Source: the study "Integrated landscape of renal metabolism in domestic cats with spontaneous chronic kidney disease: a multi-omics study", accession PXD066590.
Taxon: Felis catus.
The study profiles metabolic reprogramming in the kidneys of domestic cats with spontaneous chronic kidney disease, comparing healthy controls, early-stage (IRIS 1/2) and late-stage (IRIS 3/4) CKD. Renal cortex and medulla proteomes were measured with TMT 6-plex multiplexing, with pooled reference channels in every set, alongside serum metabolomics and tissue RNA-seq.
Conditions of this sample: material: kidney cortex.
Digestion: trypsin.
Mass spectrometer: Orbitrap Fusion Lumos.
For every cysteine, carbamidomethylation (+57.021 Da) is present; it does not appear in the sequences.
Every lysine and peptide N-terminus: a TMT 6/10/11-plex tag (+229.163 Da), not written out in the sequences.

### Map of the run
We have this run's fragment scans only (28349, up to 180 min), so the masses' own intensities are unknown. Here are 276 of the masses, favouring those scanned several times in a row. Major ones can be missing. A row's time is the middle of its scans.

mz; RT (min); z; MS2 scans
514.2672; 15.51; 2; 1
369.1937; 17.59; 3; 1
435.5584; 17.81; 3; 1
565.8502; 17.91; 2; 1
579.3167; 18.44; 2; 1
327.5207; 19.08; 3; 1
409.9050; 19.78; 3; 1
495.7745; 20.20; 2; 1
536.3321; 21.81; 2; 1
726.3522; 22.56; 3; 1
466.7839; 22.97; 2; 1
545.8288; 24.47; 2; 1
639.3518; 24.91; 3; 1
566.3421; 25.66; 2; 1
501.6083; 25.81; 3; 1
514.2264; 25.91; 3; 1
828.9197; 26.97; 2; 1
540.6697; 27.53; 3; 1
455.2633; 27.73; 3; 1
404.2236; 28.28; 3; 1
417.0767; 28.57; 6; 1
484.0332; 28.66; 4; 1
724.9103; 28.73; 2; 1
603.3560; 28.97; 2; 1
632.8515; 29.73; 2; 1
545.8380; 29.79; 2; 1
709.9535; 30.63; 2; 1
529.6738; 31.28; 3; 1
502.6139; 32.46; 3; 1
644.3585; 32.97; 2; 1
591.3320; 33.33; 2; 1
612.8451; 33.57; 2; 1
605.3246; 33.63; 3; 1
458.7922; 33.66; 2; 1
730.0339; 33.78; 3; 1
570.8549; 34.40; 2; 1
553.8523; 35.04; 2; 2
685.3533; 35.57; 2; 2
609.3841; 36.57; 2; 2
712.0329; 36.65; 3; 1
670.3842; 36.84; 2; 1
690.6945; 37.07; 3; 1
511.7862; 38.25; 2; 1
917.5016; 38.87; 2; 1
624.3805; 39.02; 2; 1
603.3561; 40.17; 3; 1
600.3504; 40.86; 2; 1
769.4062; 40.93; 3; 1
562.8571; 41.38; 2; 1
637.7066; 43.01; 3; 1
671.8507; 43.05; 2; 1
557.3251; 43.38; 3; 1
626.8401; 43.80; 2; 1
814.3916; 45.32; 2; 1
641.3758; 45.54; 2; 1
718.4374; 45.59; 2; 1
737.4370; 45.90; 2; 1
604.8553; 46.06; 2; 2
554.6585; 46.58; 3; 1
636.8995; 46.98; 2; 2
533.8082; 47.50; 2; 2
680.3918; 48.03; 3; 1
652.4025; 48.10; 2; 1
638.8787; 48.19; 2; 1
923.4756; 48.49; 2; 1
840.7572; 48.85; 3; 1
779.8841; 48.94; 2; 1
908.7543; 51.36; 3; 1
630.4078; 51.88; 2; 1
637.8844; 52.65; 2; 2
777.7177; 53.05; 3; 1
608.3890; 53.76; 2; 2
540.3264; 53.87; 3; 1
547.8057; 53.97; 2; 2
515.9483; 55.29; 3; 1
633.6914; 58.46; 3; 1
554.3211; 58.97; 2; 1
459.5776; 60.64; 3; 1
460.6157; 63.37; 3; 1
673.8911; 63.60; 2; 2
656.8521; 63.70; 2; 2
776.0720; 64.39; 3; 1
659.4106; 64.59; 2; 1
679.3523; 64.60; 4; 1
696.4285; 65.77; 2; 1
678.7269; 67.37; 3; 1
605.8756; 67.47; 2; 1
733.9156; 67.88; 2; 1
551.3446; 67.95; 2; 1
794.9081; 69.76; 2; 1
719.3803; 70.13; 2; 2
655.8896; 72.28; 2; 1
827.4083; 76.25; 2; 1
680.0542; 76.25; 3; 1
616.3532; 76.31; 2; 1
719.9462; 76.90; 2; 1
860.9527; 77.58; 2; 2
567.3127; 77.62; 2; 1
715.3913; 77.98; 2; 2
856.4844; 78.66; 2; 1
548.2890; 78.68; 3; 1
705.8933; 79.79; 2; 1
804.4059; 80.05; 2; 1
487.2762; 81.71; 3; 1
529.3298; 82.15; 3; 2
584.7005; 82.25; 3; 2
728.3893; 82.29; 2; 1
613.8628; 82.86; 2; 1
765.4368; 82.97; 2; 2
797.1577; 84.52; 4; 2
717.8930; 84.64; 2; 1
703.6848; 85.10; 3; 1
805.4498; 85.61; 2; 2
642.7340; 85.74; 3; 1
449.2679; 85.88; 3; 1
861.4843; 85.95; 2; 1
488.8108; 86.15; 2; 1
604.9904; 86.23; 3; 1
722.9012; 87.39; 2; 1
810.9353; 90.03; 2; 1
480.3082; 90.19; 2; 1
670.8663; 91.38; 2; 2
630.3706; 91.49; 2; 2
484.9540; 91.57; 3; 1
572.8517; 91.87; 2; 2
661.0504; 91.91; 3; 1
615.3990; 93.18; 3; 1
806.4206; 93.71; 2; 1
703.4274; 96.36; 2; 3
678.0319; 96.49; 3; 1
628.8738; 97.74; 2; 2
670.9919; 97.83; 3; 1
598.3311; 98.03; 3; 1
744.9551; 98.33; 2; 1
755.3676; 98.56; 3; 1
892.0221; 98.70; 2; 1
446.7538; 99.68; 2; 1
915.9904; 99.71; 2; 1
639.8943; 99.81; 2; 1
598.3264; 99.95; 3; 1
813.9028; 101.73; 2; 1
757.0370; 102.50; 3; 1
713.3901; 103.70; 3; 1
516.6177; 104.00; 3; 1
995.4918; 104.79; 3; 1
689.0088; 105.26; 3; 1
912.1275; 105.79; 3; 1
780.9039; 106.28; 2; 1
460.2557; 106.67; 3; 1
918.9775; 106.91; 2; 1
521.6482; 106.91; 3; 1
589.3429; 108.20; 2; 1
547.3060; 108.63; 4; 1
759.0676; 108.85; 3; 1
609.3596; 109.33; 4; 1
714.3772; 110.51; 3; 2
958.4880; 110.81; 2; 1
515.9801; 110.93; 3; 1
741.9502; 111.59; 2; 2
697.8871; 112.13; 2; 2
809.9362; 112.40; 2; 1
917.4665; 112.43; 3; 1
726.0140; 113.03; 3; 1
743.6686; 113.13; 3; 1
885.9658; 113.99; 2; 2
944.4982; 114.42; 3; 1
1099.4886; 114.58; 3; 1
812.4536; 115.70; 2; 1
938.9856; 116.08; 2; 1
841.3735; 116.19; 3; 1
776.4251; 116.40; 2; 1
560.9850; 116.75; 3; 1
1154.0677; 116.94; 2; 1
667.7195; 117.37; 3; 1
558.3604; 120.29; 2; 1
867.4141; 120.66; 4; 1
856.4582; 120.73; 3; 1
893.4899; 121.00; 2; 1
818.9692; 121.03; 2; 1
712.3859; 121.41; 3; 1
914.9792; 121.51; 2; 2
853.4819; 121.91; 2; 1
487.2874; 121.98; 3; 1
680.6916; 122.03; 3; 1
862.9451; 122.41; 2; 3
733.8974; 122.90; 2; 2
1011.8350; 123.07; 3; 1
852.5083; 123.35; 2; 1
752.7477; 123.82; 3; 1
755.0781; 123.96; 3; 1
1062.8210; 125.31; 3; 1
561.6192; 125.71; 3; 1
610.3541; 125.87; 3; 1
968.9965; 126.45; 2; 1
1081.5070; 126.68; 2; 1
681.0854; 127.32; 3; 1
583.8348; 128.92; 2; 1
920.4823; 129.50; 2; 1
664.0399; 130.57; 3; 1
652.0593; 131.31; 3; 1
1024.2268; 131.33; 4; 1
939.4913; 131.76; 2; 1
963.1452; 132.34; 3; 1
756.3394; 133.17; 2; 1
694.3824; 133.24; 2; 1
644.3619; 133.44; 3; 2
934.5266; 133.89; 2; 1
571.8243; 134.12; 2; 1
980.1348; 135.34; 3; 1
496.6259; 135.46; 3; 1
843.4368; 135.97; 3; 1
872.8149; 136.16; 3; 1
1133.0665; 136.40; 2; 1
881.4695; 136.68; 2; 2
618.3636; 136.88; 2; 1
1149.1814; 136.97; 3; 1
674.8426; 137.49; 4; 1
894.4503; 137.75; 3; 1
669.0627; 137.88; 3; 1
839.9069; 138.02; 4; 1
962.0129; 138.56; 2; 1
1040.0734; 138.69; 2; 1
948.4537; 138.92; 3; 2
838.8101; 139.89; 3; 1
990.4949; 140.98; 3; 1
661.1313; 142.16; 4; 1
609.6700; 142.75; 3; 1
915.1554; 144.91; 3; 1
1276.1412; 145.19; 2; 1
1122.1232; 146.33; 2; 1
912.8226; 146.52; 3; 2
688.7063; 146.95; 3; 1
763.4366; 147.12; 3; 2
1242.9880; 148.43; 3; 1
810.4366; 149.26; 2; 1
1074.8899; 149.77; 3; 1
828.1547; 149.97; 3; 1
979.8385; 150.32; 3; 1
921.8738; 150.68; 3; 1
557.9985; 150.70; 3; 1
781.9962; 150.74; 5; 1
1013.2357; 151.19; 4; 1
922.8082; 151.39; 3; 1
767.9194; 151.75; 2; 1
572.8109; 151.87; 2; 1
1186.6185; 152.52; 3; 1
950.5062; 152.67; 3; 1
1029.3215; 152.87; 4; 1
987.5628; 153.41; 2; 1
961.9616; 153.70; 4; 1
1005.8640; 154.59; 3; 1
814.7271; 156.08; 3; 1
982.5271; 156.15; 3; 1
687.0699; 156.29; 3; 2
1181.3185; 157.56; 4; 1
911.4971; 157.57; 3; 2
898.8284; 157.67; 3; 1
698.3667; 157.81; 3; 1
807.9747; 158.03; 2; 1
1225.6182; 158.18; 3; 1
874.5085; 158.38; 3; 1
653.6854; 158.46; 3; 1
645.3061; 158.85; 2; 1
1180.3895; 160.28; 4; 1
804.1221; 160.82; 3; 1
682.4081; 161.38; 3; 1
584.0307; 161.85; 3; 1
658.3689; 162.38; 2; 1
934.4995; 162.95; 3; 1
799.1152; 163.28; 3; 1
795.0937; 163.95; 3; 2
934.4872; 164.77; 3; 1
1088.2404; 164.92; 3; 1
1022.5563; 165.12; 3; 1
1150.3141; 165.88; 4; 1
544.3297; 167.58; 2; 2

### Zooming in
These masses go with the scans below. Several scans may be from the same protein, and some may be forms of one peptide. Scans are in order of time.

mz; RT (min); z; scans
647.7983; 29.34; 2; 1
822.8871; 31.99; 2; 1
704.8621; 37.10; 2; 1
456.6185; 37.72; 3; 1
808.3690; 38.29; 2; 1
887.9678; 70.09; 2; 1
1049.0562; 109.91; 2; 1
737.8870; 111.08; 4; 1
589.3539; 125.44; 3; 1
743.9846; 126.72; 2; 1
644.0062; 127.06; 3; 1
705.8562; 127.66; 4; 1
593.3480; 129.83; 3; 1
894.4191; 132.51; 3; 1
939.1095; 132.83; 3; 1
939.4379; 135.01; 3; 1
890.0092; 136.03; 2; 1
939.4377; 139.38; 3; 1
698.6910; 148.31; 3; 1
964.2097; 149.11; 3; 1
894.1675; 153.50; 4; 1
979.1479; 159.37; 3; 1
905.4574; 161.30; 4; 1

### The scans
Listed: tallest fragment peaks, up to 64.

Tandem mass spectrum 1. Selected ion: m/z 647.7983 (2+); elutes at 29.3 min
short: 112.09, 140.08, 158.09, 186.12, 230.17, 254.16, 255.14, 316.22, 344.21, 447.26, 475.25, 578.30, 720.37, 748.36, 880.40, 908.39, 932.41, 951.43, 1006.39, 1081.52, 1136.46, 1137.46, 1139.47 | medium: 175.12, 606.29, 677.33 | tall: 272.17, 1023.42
Identified fragments: 175.12 = y1 | 272.17 = y2 | 344.21 = b1 | 475.25 = b2 | 606.29 = b3 | 677.33 = b4 | 748.36 = b5 | 908.39 = b6 | 1023.42 = b7 | 158.09 = y1-NH3 | 254.16 = y2-H2O | 255.14 = y2-NH3 | 1006.39 = b7-NH3 | 316.22 = a1 | 447.26 = a2 | 578.30 = a3 | 720.37 = a5 | 880.40 = a6 | 112.09 = R-NH3 immonium | 230.17 = cleaved tag
Best hit: NMMAACDPR (near certain)

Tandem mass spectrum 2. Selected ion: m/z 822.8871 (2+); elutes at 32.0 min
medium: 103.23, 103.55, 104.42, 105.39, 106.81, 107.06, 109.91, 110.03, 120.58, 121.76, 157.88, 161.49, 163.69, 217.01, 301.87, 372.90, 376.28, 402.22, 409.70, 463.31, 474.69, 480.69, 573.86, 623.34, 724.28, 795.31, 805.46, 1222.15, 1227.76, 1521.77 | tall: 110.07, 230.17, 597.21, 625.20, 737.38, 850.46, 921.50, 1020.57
Identified fragments: 737.38 = y6 | 110.07 = H immonium | 230.17 = cleaved tag
Best hit: NMMAACDPRHGR (toss-up)

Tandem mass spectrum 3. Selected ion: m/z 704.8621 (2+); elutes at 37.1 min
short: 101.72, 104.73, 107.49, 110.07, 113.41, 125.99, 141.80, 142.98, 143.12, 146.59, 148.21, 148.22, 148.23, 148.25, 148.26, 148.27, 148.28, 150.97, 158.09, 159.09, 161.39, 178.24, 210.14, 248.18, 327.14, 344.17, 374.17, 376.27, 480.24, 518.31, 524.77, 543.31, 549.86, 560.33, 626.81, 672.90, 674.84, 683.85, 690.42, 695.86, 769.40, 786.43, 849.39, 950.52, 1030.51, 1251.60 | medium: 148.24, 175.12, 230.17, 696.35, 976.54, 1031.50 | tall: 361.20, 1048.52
Identified fragments: 175.12 = y1 | 361.20 = y2 | 849.39 = y6 | 560.33 = b3 | 786.43 = b5 | 1048.52 = b7 | 524.77 = b7++ | 158.09 = y1-NH3 | 344.17 = y2-NH3 | 543.31 = b3-NH3 | 769.40 = b5-NH3 | 1030.51 = b7-H2O | 1031.50 = b7-NH3 | 695.86 = precursor-H2O++ | 696.35 = precursor-NH3++ | 374.17 = PEF internal | 159.09 = W immonium | 230.17 = cleaved tag
Best hit: SSRPEFDWR (very likely)

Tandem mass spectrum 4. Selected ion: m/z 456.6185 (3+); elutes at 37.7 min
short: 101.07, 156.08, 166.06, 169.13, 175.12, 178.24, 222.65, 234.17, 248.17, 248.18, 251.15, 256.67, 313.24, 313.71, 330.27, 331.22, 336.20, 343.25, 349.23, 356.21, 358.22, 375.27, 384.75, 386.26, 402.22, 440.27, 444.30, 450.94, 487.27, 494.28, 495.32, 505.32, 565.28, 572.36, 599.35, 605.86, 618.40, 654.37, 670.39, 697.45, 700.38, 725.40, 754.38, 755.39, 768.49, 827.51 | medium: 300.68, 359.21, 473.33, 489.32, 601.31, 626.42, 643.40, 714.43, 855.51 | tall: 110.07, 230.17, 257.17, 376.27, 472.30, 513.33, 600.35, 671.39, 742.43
Identified fragments: nothing assigned
Best hit: unknown

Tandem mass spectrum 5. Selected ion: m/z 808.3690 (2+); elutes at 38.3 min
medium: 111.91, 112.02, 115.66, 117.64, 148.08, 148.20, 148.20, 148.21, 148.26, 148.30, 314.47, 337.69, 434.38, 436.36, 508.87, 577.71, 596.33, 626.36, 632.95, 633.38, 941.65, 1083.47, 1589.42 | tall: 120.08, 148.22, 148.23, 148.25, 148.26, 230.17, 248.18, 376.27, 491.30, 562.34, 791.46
Identified fragments: nothing assigned
Best hit: unidentified

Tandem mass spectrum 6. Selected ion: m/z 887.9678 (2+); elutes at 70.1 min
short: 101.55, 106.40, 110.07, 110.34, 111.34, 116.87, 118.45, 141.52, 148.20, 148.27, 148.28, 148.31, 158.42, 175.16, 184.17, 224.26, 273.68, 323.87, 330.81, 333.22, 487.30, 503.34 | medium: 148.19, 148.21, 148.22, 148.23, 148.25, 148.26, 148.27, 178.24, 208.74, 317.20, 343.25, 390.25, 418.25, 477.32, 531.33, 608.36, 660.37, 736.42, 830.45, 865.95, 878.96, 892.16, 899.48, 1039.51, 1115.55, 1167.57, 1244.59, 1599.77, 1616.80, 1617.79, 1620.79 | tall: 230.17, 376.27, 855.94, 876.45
Identified fragments: 376.27 = y1 | 477.32 = y2 | 608.36 = y3 | 736.42 = y4 | 899.48 = y5 | 1115.55 = y7 | 1244.59 = y8 | 317.20 = b1 | 418.25 = b2 | 531.33 = b3 | 660.37 = b4 | 876.45 = b6 | 1039.51 = b7 | 1167.57 = b8 | 390.25 = a2 | 503.34 = a3 | 878.96 = precursor-H2O++ | 230.17 = cleaved tag
Best hit: STLETDYQMTK (near certain)

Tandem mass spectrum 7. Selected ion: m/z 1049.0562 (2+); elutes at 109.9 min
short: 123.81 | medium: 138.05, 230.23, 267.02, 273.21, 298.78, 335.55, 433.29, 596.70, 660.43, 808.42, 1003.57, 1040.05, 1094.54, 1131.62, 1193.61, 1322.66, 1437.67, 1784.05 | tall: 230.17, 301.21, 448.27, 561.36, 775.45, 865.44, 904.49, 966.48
Identified fragments: 433.29 = y2 | 808.42 = y6 | 865.44 = y7 | 966.48 = y8 | 1094.54 = y9 | 1193.61 = y10 | 1322.66 = y11 | 1437.67 = y12 | 301.21 = b1 | 448.27 = b2 | 561.36 = b3 | 660.43 = b4 | 775.45 = b5 | 904.49 = b6 | 1003.57 = b7 | 1131.62 = b8 | 273.21 = a1 | 1040.05 = precursor-H2O++ | 230.17 = cleaved tag
Best hit: AFLVDEVQTGGGCTGK (near certain)

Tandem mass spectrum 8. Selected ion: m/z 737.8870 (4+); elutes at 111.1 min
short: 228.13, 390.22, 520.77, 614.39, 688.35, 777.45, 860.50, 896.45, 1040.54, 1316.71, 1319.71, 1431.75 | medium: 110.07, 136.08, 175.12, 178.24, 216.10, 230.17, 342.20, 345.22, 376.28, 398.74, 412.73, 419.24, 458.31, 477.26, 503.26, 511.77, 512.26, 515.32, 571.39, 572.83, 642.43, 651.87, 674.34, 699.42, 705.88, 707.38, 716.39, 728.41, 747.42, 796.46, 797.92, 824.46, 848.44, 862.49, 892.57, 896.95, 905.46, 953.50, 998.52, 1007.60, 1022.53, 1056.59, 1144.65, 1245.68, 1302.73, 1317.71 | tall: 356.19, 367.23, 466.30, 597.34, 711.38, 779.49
Identified fragments: 175.12 = y1 | 345.22 = y3 | 458.31 = y4 | 571.39 = y5 | 642.43 = y6 | 779.49 = y7 | 892.57 = y8 | 1007.60 = y9 | 1144.65 = y10 | 572.83 = y10++ | 1302.73 = y12 | 651.87 = y12++ | 716.39 = y13++ | 797.92 = y14++ | 848.44 = y15++ | 905.46 = y16++ | 998.52 = y18++ | 367.23 = b1 | 466.30 = b2 | 597.34 = b3 | 711.38 = b4 | 356.19 = b4++ | 824.46 = b5 | 412.73 = b5++ | 953.50 = b6 | 477.26 = b6++ | 1040.54 = b7 | 520.77 = b7++ | 707.38 = y13-H2O++ | 896.45 = y16-H2O++ | 896.95 = y16-NH3++ | 1022.53 = b7-H2O | 511.77 = b7-H2O++ | 512.26 = b7-NH3++ | 796.46 = a5 | 216.10 = NT internal | 228.13 = NL internal | 110.07 = H immonium | 136.08 = Y immonium | 230.17 = cleaved tag
Best hit: HVMNLESVNTYEGTHDIHALILGR (near certain)

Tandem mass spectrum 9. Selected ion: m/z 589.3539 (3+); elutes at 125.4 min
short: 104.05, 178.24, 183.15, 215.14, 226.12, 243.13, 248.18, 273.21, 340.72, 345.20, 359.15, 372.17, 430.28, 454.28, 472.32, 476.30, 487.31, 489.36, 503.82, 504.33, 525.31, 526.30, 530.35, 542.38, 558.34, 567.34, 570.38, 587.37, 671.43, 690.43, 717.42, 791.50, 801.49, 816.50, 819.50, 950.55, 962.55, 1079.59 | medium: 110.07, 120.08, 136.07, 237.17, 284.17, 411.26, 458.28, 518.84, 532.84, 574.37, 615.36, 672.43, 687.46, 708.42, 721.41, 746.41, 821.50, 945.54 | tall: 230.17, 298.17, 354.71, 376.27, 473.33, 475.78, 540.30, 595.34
Identified fragments: 376.27 = y1 | 473.33 = y2 | 237.17 = y2++ | 574.37 = y3 | 687.46 = y4 | 816.50 = y5 | 945.54 = y6 | 345.20 = b1 | 458.28 = b2 | 595.34 = b3 | 298.17 = b3++ | 708.42 = b4 | 354.71 = b4++ | 821.50 = b5 | 411.26 = b5++ | 950.55 = b6 | 475.78 = b6++ | 1079.59 = b7 | 540.30 = b7++ | 430.28 = a2 | 567.34 = a3 | 215.14 = IT internal | 243.13 = LE internal | 372.17 = LEE internal | 110.07 = H immonium | 230.17 = cleaved tag
Best hit: DLHLLEEITPK (near certain)

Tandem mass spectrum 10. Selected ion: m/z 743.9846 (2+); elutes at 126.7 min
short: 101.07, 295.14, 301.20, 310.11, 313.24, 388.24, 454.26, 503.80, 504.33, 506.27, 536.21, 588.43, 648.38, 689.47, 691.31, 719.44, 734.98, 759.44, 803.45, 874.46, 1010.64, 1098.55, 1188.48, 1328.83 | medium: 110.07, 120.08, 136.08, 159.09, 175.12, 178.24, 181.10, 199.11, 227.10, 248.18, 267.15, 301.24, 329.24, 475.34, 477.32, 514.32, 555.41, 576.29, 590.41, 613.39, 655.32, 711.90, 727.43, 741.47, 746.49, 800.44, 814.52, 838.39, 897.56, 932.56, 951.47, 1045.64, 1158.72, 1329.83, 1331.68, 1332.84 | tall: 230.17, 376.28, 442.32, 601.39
Identified fragments: 376.28 = y1 | 477.32 = y2 | 590.41 = y3 | 689.47 = y4 | 746.49 = y5 | 932.56 = y7 | 1045.64 = y8 | 1158.72 = y9 | 329.24 = b1 | 442.32 = b2 | 555.41 = b3 | 741.47 = b5 | 897.56 = b7 | 1010.64 = b8 | 514.32 = y8-H2O++ | 301.24 = a1 | 734.98 = precursor-H2O++ | 230.17 = cleaved tag
Best hit: VLLGEGVLTK (toss-up) / VLIGEGVLTK (toss-up)
Leucine and isoleucine cannot be told apart here.
Probable co-eluting peptide: ELEAAGWFSHDEVATALR [z=3] - 175.12 = y1 | 759.44 = y7 | 800.44 = b6 | 874.46 = y8 | 1098.55 = y10

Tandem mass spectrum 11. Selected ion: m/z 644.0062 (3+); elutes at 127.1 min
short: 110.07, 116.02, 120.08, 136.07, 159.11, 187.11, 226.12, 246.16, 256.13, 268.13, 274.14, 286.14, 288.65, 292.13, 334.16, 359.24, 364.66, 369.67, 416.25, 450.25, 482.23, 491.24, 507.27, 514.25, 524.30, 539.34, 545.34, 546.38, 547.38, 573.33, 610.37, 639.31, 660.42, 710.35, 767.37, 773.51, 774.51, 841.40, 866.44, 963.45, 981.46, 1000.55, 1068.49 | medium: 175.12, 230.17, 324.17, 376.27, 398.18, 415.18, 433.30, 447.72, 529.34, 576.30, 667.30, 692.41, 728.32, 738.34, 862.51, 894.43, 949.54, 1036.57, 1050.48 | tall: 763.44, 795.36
Identified fragments: 175.12 = y1 | 246.16 = y2 | 359.24 = y3 | 529.34 = y5 | 692.41 = y6 | 763.44 = y7 | 862.51 = y8 | 949.54 = y9 | 1036.57 = y10 | 450.25 = b2 | 507.27 = b3 | 667.30 = b4 | 738.34 = b5 | 795.36 = b6 | 894.43 = b7 | 981.46 = b8 | 1068.49 = b9 | 963.45 = b8-H2O | 1050.48 = b9-H2O | 639.31 = a4 | 710.35 = a5 | 767.37 = a6 | 866.44 = a7 | 159.11 = VS-CO internal | 187.11 = VS internal | 256.13 = VSS-H2O internal | 274.14 = VSS internal | 292.13 = AYG internal | 136.07 = Y immonium | 230.17 = cleaved tag
Best hit: GYGCAGVSSVAYGLLAR (near certain)

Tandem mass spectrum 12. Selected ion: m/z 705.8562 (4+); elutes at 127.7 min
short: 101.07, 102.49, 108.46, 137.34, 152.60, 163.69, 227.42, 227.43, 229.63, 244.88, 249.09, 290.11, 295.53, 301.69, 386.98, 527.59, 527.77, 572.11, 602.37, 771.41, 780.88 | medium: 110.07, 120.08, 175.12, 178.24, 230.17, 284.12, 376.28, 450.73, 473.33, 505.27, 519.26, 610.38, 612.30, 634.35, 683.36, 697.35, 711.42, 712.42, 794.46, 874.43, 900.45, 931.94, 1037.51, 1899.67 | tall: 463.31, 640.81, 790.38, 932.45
Identified fragments: 376.28 = y1 | 463.31 = y2 | 610.38 = y3 | 711.42 = y4 | 634.35 = b3 | 771.41 = b4 | 900.45 = b5 | 450.73 = b5++ | 1037.51 = b6 | 519.26 = b6++ | 612.30 = b7++ | 640.81 = b8++ | 697.35 = b9++ | 790.38 = b11++ | 874.43 = b13++ | 931.94 = b14++ | 794.46 = y5-CH4SO | 527.77 = y7-H2O++ | 249.09 = M(ox)T internal | 284.12 = ADP internal | 110.07 = H immonium | 120.08 = F immonium | 230.17 = cleaved tag | 932.45 = b14++ isotope
Best hit: FWAHEHWGLADPADVM(ox)TFSK isolated at M+1 (near certain)

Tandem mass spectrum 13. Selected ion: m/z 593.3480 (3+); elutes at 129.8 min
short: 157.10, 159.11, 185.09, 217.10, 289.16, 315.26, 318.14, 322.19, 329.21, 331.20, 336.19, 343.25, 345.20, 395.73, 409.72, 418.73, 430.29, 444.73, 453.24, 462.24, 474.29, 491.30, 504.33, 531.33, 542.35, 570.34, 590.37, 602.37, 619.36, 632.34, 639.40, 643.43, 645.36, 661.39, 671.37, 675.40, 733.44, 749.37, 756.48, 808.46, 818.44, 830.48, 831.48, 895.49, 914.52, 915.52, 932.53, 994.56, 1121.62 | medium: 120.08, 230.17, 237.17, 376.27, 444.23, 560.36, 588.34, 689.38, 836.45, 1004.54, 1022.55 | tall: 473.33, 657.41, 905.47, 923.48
Identified fragments: 376.27 = y1 | 473.33 = y2 | 237.17 = y2++ | 560.36 = y3 | 657.41 = y4 | 329.21 = y4++ | 756.48 = y5 | 343.25 = b1 | 474.29 = b2 | 588.34 = b3 | 689.38 = b4 | 836.45 = b5 | 923.48 = b6 | 1022.55 = b7 | 1121.62 = b8 | 542.35 = y3-H2O | 639.40 = y4-H2O | 671.37 = b4-H2O | 818.44 = b5-H2O | 905.47 = b6-H2O | 1004.54 = b7-H2O | 315.26 = a1 | 661.39 = a4 | 808.46 = a5 | 895.49 = a6 | 994.56 = a7 | 157.10 = PS-CO internal | 185.09 = PS internal | 120.08 = F immonium | 230.17 = cleaved tag
Best hit: IMNTFSVVPSPK (near certain)

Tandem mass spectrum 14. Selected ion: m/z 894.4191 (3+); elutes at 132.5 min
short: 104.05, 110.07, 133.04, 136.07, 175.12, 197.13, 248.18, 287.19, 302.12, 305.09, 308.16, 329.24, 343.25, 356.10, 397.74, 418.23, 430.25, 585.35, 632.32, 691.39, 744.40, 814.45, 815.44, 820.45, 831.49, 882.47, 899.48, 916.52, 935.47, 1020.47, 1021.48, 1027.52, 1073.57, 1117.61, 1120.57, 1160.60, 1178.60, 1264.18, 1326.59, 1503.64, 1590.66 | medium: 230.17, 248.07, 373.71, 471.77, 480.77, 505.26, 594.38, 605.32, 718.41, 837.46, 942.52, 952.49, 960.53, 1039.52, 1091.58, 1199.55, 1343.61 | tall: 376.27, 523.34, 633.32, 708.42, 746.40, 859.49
Identified fragments: 376.27 = y1 | 523.34 = y2 | 594.38 = y3 | 708.42 = y4 | 837.46 = y5 | 952.49 = y6 | 1039.52 = y7 | 1199.55 = y8 | 1343.61 = y10 | 1503.64 = y11 | 1590.66 = y12 | 287.19 = b1 | 418.23 = b2 | 505.26 = b3 | 633.32 = b4 | 746.40 = b5 | 859.49 = b6 | 960.53 = b7 | 1091.58 = b8 | 1178.60 = b9 | 691.39 = y4-NH3 | 935.47 = y6-NH3 | 942.52 = b7-H2O | 1073.57 = b8-H2O | 1160.60 = b9-H2O | 605.32 = a4 | 718.41 = a5 | 831.49 = a6 | 248.07 = SC internal | 305.09 = SCG internal | 104.05 = M immonium | 133.04 = C(cam) immonium | 230.17 = cleaved tag
Best hit: GMSQLITMSCGSCSN(deam)ENAFK (near certain)

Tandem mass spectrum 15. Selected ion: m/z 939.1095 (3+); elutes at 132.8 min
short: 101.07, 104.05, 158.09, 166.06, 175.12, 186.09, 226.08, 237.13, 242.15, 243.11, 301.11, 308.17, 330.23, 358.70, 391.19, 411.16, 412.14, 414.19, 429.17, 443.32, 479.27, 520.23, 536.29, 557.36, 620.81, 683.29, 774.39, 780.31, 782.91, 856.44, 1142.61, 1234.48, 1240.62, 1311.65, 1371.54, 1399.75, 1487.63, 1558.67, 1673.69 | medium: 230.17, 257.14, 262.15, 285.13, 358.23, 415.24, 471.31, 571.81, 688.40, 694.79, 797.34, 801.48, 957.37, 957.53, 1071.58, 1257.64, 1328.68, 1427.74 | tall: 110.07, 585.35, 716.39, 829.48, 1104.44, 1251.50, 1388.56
Identified fragments: 175.12 = y1 | 262.15 = y2 | 391.19 = y3 | 520.23 = y4 | 683.29 = y5 | 797.34 = y6 | 957.37 = y7 | 1104.44 = y8 | 1251.50 = y9 | 1388.56 = y10 | 694.79 = y10++ | 1487.63 = y11 | 1558.67 = y12 | 1673.69 = y13 | 358.23 = b1 | 471.31 = b2 | 585.35 = b3 | 716.39 = b4 | 829.48 = b5 | 957.53 = b6 | 1071.58 = b7 | 1142.61 = b8 | 1257.64 = b9 | 1328.68 = b10 | 1427.74 = b11 | 782.91 = b12++ | 856.44 = b13++ | 158.09 = y1-NH3 | 780.31 = y6-NH3 | 1234.48 = y9-NH3 | 1371.54 = y10-NH3 | 1240.62 = b9-NH3 | 1311.65 = b10-NH3 | 774.39 = b12-NH3++ | 330.23 = a1 | 443.32 = a2 | 557.36 = a3 | 688.40 = a4 | 801.48 = a5 | 1399.75 = a11 | 186.09 = NA internal | 237.13 = VH internal | 242.15 = IQ internal | 243.11 = QN internal | 257.14 = HF-CO internal | 285.13 = HF internal | 301.11 = NAD internal | 308.17 = AVH internal | 429.17 = QNAD internal | 101.07 = Q immonium | 104.05 = M immonium | 110.07 = H immonium | 230.17 = cleaved tag
Best hit: QLNMIQNADAVHFFCNYEESR (near certain)

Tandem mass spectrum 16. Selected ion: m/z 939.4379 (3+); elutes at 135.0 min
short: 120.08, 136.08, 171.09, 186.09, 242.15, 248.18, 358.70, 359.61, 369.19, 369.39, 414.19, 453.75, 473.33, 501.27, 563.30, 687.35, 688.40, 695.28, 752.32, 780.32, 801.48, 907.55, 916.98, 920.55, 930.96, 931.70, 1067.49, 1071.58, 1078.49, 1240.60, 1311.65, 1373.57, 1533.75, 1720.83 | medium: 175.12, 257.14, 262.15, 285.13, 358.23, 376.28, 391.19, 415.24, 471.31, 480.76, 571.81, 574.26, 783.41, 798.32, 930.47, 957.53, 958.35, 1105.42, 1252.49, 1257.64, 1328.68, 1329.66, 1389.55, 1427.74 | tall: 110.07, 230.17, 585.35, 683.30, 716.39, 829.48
Against scan 15, this peptide measures about 0.99 Da heavier. The peaks in common include that scan's b7, b9, b10, b11, y1, y2, y3 and y5. Shifted by that mass: scan 15's y6 to 798.32, y7 to 958.35, y8 to 1105.42, y9 to 1252.49, y10 to 1389.55.
Identified fragments: 175.12 = y1 | 262.15 = y2 | 391.19 = y3 | 683.30 = y5 | 798.32 = y6 | 958.35 = y7 | 1105.42 = y8 | 1252.49 = y9 | 1389.55 = y10 | 695.28 = y10++ | 358.23 = b1 | 471.31 = b2 | 585.35 = b3 | 716.39 = b4 | 829.48 = b5 | 957.53 = b6 | 1071.58 = b7 | 1257.64 = b9 | 1328.68 = b10 | 1427.74 = b11 | 1067.49 = b16++ | 1311.65 = b10-NH3 | 688.40 = a4 | 801.48 = a5 | 186.09 = NA internal | 242.15 = IQ internal | 257.14 = HF-CO internal | 285.13 = HF internal | 110.07 = H immonium | 120.08 = F immonium | 136.08 = Y immonium | 230.17 = cleaved tag
Best hit: QLNMIQNADAVHFFCN(deam)YEESR (near certain)

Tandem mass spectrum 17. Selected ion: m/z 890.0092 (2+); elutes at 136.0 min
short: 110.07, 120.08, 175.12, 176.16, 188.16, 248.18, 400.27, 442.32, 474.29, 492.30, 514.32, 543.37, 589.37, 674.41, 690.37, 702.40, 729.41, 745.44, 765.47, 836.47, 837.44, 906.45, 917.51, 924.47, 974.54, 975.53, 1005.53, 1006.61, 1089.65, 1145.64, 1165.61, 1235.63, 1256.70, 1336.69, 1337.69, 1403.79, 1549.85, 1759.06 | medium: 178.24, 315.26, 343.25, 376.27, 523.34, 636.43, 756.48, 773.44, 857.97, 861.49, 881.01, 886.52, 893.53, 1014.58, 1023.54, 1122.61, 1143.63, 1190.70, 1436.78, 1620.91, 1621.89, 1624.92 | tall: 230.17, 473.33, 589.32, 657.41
Relative to scan 13, this peptide measures about 0.98 Da heavier. The peaks in common include scan 13's b1, b2, y1, y2, y4 and y5. Moved by the same mass: scan 13's b3 to 589.32, b4 to 690.37, b5 to 837.44, b6 to 924.47, b7 to 1023.54.
Identified fragments: 376.27 = y1 | 473.33 = y2 | 657.41 = y4 | 756.48 = y5 | 1089.65 = y8 | 1190.70 = y9 | 1436.78 = y11 | 343.25 = b1 | 474.29 = b2 | 589.32 = b3 | 690.37 = b4 | 837.44 = b5 | 924.47 = b6 | 1023.54 = b7 | 1122.61 = b8 | 906.45 = b6-H2O | 1005.53 = b7-H2O | 315.26 = a1 | 881.01 = precursor-H2O++ | 120.08 = F immonium | 230.17 = cleaved tag
Best hit: IMN(deam)TFSVVPSPK (near certain)

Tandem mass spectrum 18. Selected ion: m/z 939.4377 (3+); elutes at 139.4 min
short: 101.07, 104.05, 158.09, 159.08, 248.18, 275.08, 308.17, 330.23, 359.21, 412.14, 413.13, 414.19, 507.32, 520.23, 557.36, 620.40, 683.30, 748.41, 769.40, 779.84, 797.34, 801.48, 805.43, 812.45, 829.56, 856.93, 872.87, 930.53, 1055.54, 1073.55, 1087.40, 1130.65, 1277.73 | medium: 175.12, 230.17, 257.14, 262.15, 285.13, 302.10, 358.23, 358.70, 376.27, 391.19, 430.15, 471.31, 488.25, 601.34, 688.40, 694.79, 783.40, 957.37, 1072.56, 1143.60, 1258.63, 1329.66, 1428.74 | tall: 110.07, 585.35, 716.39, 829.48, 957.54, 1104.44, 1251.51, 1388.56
The same precursor as scan 16, but 4 min later. A modification may sit on another residue here, which would move the fragments between the two sites. The peaks in common include that scan's b3, b4, b5, b6, y1, y2, y3 and y5.
Identified fragments: 175.12 = y1 | 262.15 = y2 | 391.19 = y3 | 520.23 = y4 | 683.30 = y5 | 797.34 = y6 | 957.37 = y7 | 1104.44 = y8 | 1251.51 = y9 | 1388.56 = y10 | 694.79 = y10++ | 779.84 = y12++ | 872.87 = y14++ | 358.23 = b1 | 471.31 = b2 | 585.35 = b3 | 716.39 = b4 | 829.48 = b5 | 957.54 = b6 | 1072.56 = b7 | 1143.60 = b8 | 1258.63 = b9 | 1329.66 = b10 | 1428.74 = b11 | 783.40 = b12++ | 856.93 = b13++ | 158.09 = y1-NH3 | 812.45 = b5-NH3 | 1055.54 = b7-NH3 | 330.23 = a1 | 557.36 = a3 | 688.40 = a4 | 801.48 = a5 | 257.14 = HF-CO internal | 275.08 = CN internal | 285.13 = HF internal | 302.10 = N(deam)AD internal | 308.17 = AVH internal | 430.15 = QN(deam)AD internal | 101.07 = Q immonium | 104.05 = M immonium | 110.07 = H immonium | 230.17 = cleaved tag
Best hit: QLNMIQN(deam)ADAVHFFCNYEESR (near certain)

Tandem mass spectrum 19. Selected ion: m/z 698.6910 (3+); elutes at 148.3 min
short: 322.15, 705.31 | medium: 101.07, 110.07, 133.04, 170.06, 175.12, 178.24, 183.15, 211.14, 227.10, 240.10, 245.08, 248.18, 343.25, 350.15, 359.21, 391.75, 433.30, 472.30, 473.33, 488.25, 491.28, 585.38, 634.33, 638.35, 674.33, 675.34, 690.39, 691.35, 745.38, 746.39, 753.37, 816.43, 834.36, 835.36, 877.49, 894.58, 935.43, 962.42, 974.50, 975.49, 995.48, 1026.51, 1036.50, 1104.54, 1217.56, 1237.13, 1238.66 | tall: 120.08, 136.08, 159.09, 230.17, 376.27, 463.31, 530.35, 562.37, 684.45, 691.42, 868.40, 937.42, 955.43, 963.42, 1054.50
Identified fragments: 376.27 = y1 | 463.31 = y2 | 562.37 = y3 | 691.42 = y4 | 877.49 = y5 | 491.28 = b2 | 638.35 = b3 | 753.37 = b4 | 868.40 = b5 | 955.43 = b6 | 1054.50 = b7 | 1217.56 = b8 | 937.42 = b6-H2O | 1036.50 = b7-H2O | 1026.51 = a7 | 322.15 = YW-CO internal | 350.15 = YW internal | 120.08 = F immonium | 136.08 = Y immonium | 159.09 = W immonium | 230.17 = cleaved tag
Best hit: NFFDDSVYWEVSK (near certain)

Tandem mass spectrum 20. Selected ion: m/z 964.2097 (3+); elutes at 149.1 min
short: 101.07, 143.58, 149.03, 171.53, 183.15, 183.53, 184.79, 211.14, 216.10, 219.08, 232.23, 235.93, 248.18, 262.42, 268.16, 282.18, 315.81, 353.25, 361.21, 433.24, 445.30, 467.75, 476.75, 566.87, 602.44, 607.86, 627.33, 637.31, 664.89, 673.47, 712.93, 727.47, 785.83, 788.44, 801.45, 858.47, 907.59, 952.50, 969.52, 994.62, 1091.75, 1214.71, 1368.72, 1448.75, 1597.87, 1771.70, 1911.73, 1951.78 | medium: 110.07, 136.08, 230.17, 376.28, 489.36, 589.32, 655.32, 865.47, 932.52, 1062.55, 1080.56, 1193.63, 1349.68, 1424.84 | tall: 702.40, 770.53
Identified fragments: 376.28 = y1 | 489.36 = y2 | 602.44 = y3 | 673.47 = y4 | 770.53 = y5 | 907.59 = y6 | 994.62 = y7 | 1214.71 = y9 | 607.86 = y9++ | 1424.84 = y11 | 712.93 = y11++ | 361.21 = b1 | 589.32 = b3 | 702.40 = b4 | 865.47 = b5 | 952.50 = b6 | 1080.56 = b7 | 1193.63 = b8 | 1062.55 = b7-H2O | 1448.75 = b11-H2O | 183.15 = PI-CO internal | 211.14 = PI internal | 216.10 = SQ internal | 268.16 = PIG internal | 282.18 = PAL internal | 655.32 = PIGYSH internal | 101.07 = Q immonium | 110.07 = H immonium | 136.08 = Y immonium | 230.17 = cleaved tag
Best hit: MLDLYSQISSVPIGYSHPALLK (near certain)

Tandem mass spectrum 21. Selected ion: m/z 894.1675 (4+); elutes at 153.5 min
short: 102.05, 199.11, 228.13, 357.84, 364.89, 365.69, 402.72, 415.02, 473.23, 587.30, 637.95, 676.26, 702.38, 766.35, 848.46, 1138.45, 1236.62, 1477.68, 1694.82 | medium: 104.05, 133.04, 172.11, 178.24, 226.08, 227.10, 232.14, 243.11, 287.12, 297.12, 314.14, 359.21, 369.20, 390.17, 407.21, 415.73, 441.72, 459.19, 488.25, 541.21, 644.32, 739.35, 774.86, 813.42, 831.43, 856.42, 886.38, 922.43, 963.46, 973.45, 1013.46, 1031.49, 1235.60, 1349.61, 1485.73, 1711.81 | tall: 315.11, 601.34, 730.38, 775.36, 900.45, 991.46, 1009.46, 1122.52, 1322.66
Identified fragments: 232.14 = y2 | 369.20 = y3 | 587.30 = y5 | 644.32 = y6 | 775.36 = y7 | 922.43 = y8 | 1009.46 = y9 | 1322.66 = y12 | 1485.73 = y13 | 1711.81 = y15 | 856.42 = y15++ | 1013.46 = y18++ | 359.21 = b1 | 488.25 = b2 | 601.34 = b3 | 730.38 = b4 | 831.43 = b5 | 991.46 = b6 | 1349.61 = b9 | 1477.68 = b10 | 813.42 = b5-H2O | 973.45 = b6-H2O | 702.38 = a4 | 963.46 = a6 | 199.11 = PE-CO internal | 227.10 = PE internal | 228.13 = IN internal | 243.11 = NQ internal | 314.14 = NQA internal | 315.11 = PGC internal | 390.17 = PEY internal | 541.21 = PGCPE internal | 102.05 = E immonium | 104.05 = M immonium | 133.04 = C(cam) immonium
Best hit: EELETCMINQAPGCPEYSILSFMGAFHGR (near certain)

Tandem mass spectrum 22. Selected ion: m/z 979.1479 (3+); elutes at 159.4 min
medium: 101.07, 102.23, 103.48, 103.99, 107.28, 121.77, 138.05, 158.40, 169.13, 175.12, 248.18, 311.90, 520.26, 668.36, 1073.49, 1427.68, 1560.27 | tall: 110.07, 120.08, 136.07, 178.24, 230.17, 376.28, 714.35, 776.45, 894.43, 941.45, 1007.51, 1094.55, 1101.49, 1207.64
Identified fragments: 175.12 = y1 | 894.43 = y7 | 1007.51 = y8 | 1094.55 = y9 | 1207.64 = y10 | 941.45 = b6 | 1101.49 = b7 | 1427.68 = b10 | 714.35 = y6-NH3 | 1073.49 = a7 | 101.07 = Q immonium | 120.08 = F immonium | 136.07 = Y immonium | 230.17 = cleaved tag
Best hit: YFTQGN(deam)CVNLTEALSLYEEQLGR (likely) / YFTQ(deam)GNCVNLTEALSLYEEQLGR (long shot)
The fragments leave the site open.

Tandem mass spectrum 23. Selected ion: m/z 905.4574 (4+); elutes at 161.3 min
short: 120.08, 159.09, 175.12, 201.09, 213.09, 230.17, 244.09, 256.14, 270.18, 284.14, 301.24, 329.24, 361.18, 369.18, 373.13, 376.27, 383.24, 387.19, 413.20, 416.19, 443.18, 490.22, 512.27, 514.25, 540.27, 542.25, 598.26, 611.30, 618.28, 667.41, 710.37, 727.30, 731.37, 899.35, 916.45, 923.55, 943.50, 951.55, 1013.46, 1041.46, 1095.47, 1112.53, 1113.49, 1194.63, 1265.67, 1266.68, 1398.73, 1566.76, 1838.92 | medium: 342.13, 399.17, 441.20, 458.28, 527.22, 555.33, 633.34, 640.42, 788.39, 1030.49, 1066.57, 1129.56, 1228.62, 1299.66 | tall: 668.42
Identified fragments: 175.12 = y1 | 361.18 = y3 | 490.22 = y4 | 618.28 = y5 | 731.37 = y6 | 788.39 = y7 | 916.45 = y8 | 1030.49 = y9 | 1129.56 = y10 | 1228.62 = y11 | 1299.66 = y12 | 1398.73 = y13 | 1838.92 = y17 | 329.24 = b1 | 458.28 = b2 | 555.33 = b3 | 668.42 = b4 | 951.55 = b6 | 1066.57 = b7 | 1194.63 = b8 | 1265.67 = b9 | 1566.76 = b12 | 1013.46 = y9-NH3 | 1112.53 = y10-NH3 | 301.24 = a1 | 640.42 = a4 | 923.55 = a6 | 201.09 = AE internal | 213.09 = PD internal | 244.09 = DQ internal | 256.14 = PW-CO internal | 270.18 = VVA internal | 284.14 = PW internal | 342.13 = PDE internal | 373.13 = AEGD internal | 387.19 = GDLT internal | 399.17 = PWD internal | 441.20 = PDEV internal | 443.18 = TPDE internal | 527.22 = PWDQ internal | 540.27 = PDEVV internal | 598.26 = PWDQA internal | 611.30 = PDEVVA internal | 727.30 = PWDQAE internal | 159.09 = W immonium | 230.17 = cleaved tag | 1266.68 = b9 isotope
Best hit: VEPIPWDQAEGDLTPDEVVAVVNQGLQEGER (near certain)

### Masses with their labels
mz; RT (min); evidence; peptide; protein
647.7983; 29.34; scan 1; NMMAACDPR; TUBB4B
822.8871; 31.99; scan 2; NMMAACDPRHGR (uncertain); TUBB4B, if the peptide is right
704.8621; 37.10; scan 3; SSRPEFDWR; GCDH
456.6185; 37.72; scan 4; unassigned; -
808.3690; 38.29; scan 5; unassigned; -
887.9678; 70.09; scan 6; STLETDYQMTK; ADA
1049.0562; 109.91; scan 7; AFLVDEVQTGGGCTGK; ABAT
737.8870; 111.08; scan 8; HVMNLESVNTYEGTHDIHALILGR; GCDH
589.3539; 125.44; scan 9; DLHLLEEITPK; UTRN
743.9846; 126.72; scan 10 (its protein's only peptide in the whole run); VLLGEGVLTK (I or L uncertain); IQCK (rests on one peptide)
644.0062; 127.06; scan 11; GYGCAGVSSVAYGLLAR; GCDH
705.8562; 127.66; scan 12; FWAHEHWGLADPADVM(ox)TFSK isolated at M+1; ABAT
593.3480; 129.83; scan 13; IMNTFSVVPSPK; TUBB4B
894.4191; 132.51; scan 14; GMSQLITMSCGSCSN(deam)ENAFK; ABAT
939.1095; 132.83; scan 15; QLNMIQNADAVHFFCNYEESR; ABAT
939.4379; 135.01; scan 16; QLNMIQNADAVHFFCN(deam)YEESR; ABAT
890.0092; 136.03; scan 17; IMN(deam)TFSVVPSPK; TUBB4B
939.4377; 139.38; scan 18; QLNMIQN(deam)ADAVHFFCNYEESR; ABAT
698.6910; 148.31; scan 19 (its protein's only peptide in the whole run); NFFDDSVYWEVSK; RHAG (rests on one peptide)
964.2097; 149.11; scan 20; MLDLYSQISSVPIGYSHPALLK; ABAT
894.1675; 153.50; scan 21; EELETCMINQAPGCPEYSILSFMGAFHGR; ABAT
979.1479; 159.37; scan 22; YFTQGN(deam)CVNLTEALSLYEEQLGR (site uncertain); SMS
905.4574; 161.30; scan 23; VEPIPWDQAEGDLTPDEVVAVVNQGLQEGER; ADA

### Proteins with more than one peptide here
- Scans 1, 13 and 17: 2 peptides of Tubulin beta chain (TUBB4B, A0ABI8AL25). These scans cover residues 163-174 and 298-306 of its 445 residues. Scan 2 may belong here too.
- Scans 3, 8 and 11: 3 peptides of Glutaryl-CoA dehydrogenase, mitochondrial (GCDH, A0ABI8ART4). These scans cover residues 43-51, 112-128 and 403-426 of its 438 residues.
- Scans 6 and 23: 2 peptides of Adenosine deaminase (ADA, A0ABI7YI20). These scans cover residues 112-142 and 302-312 of its 363 residues.
- Scans 7, 12, 14, 15, 16, 18, 20 and 21: 6 peptides of 4-aminobutyrate aminotransferase, mitochondrial (ABAT, A0ABI7WPM3). These scans cover residues 61-81, 93-114, 154-173, 192-220 and 322-357 of its 584 residues.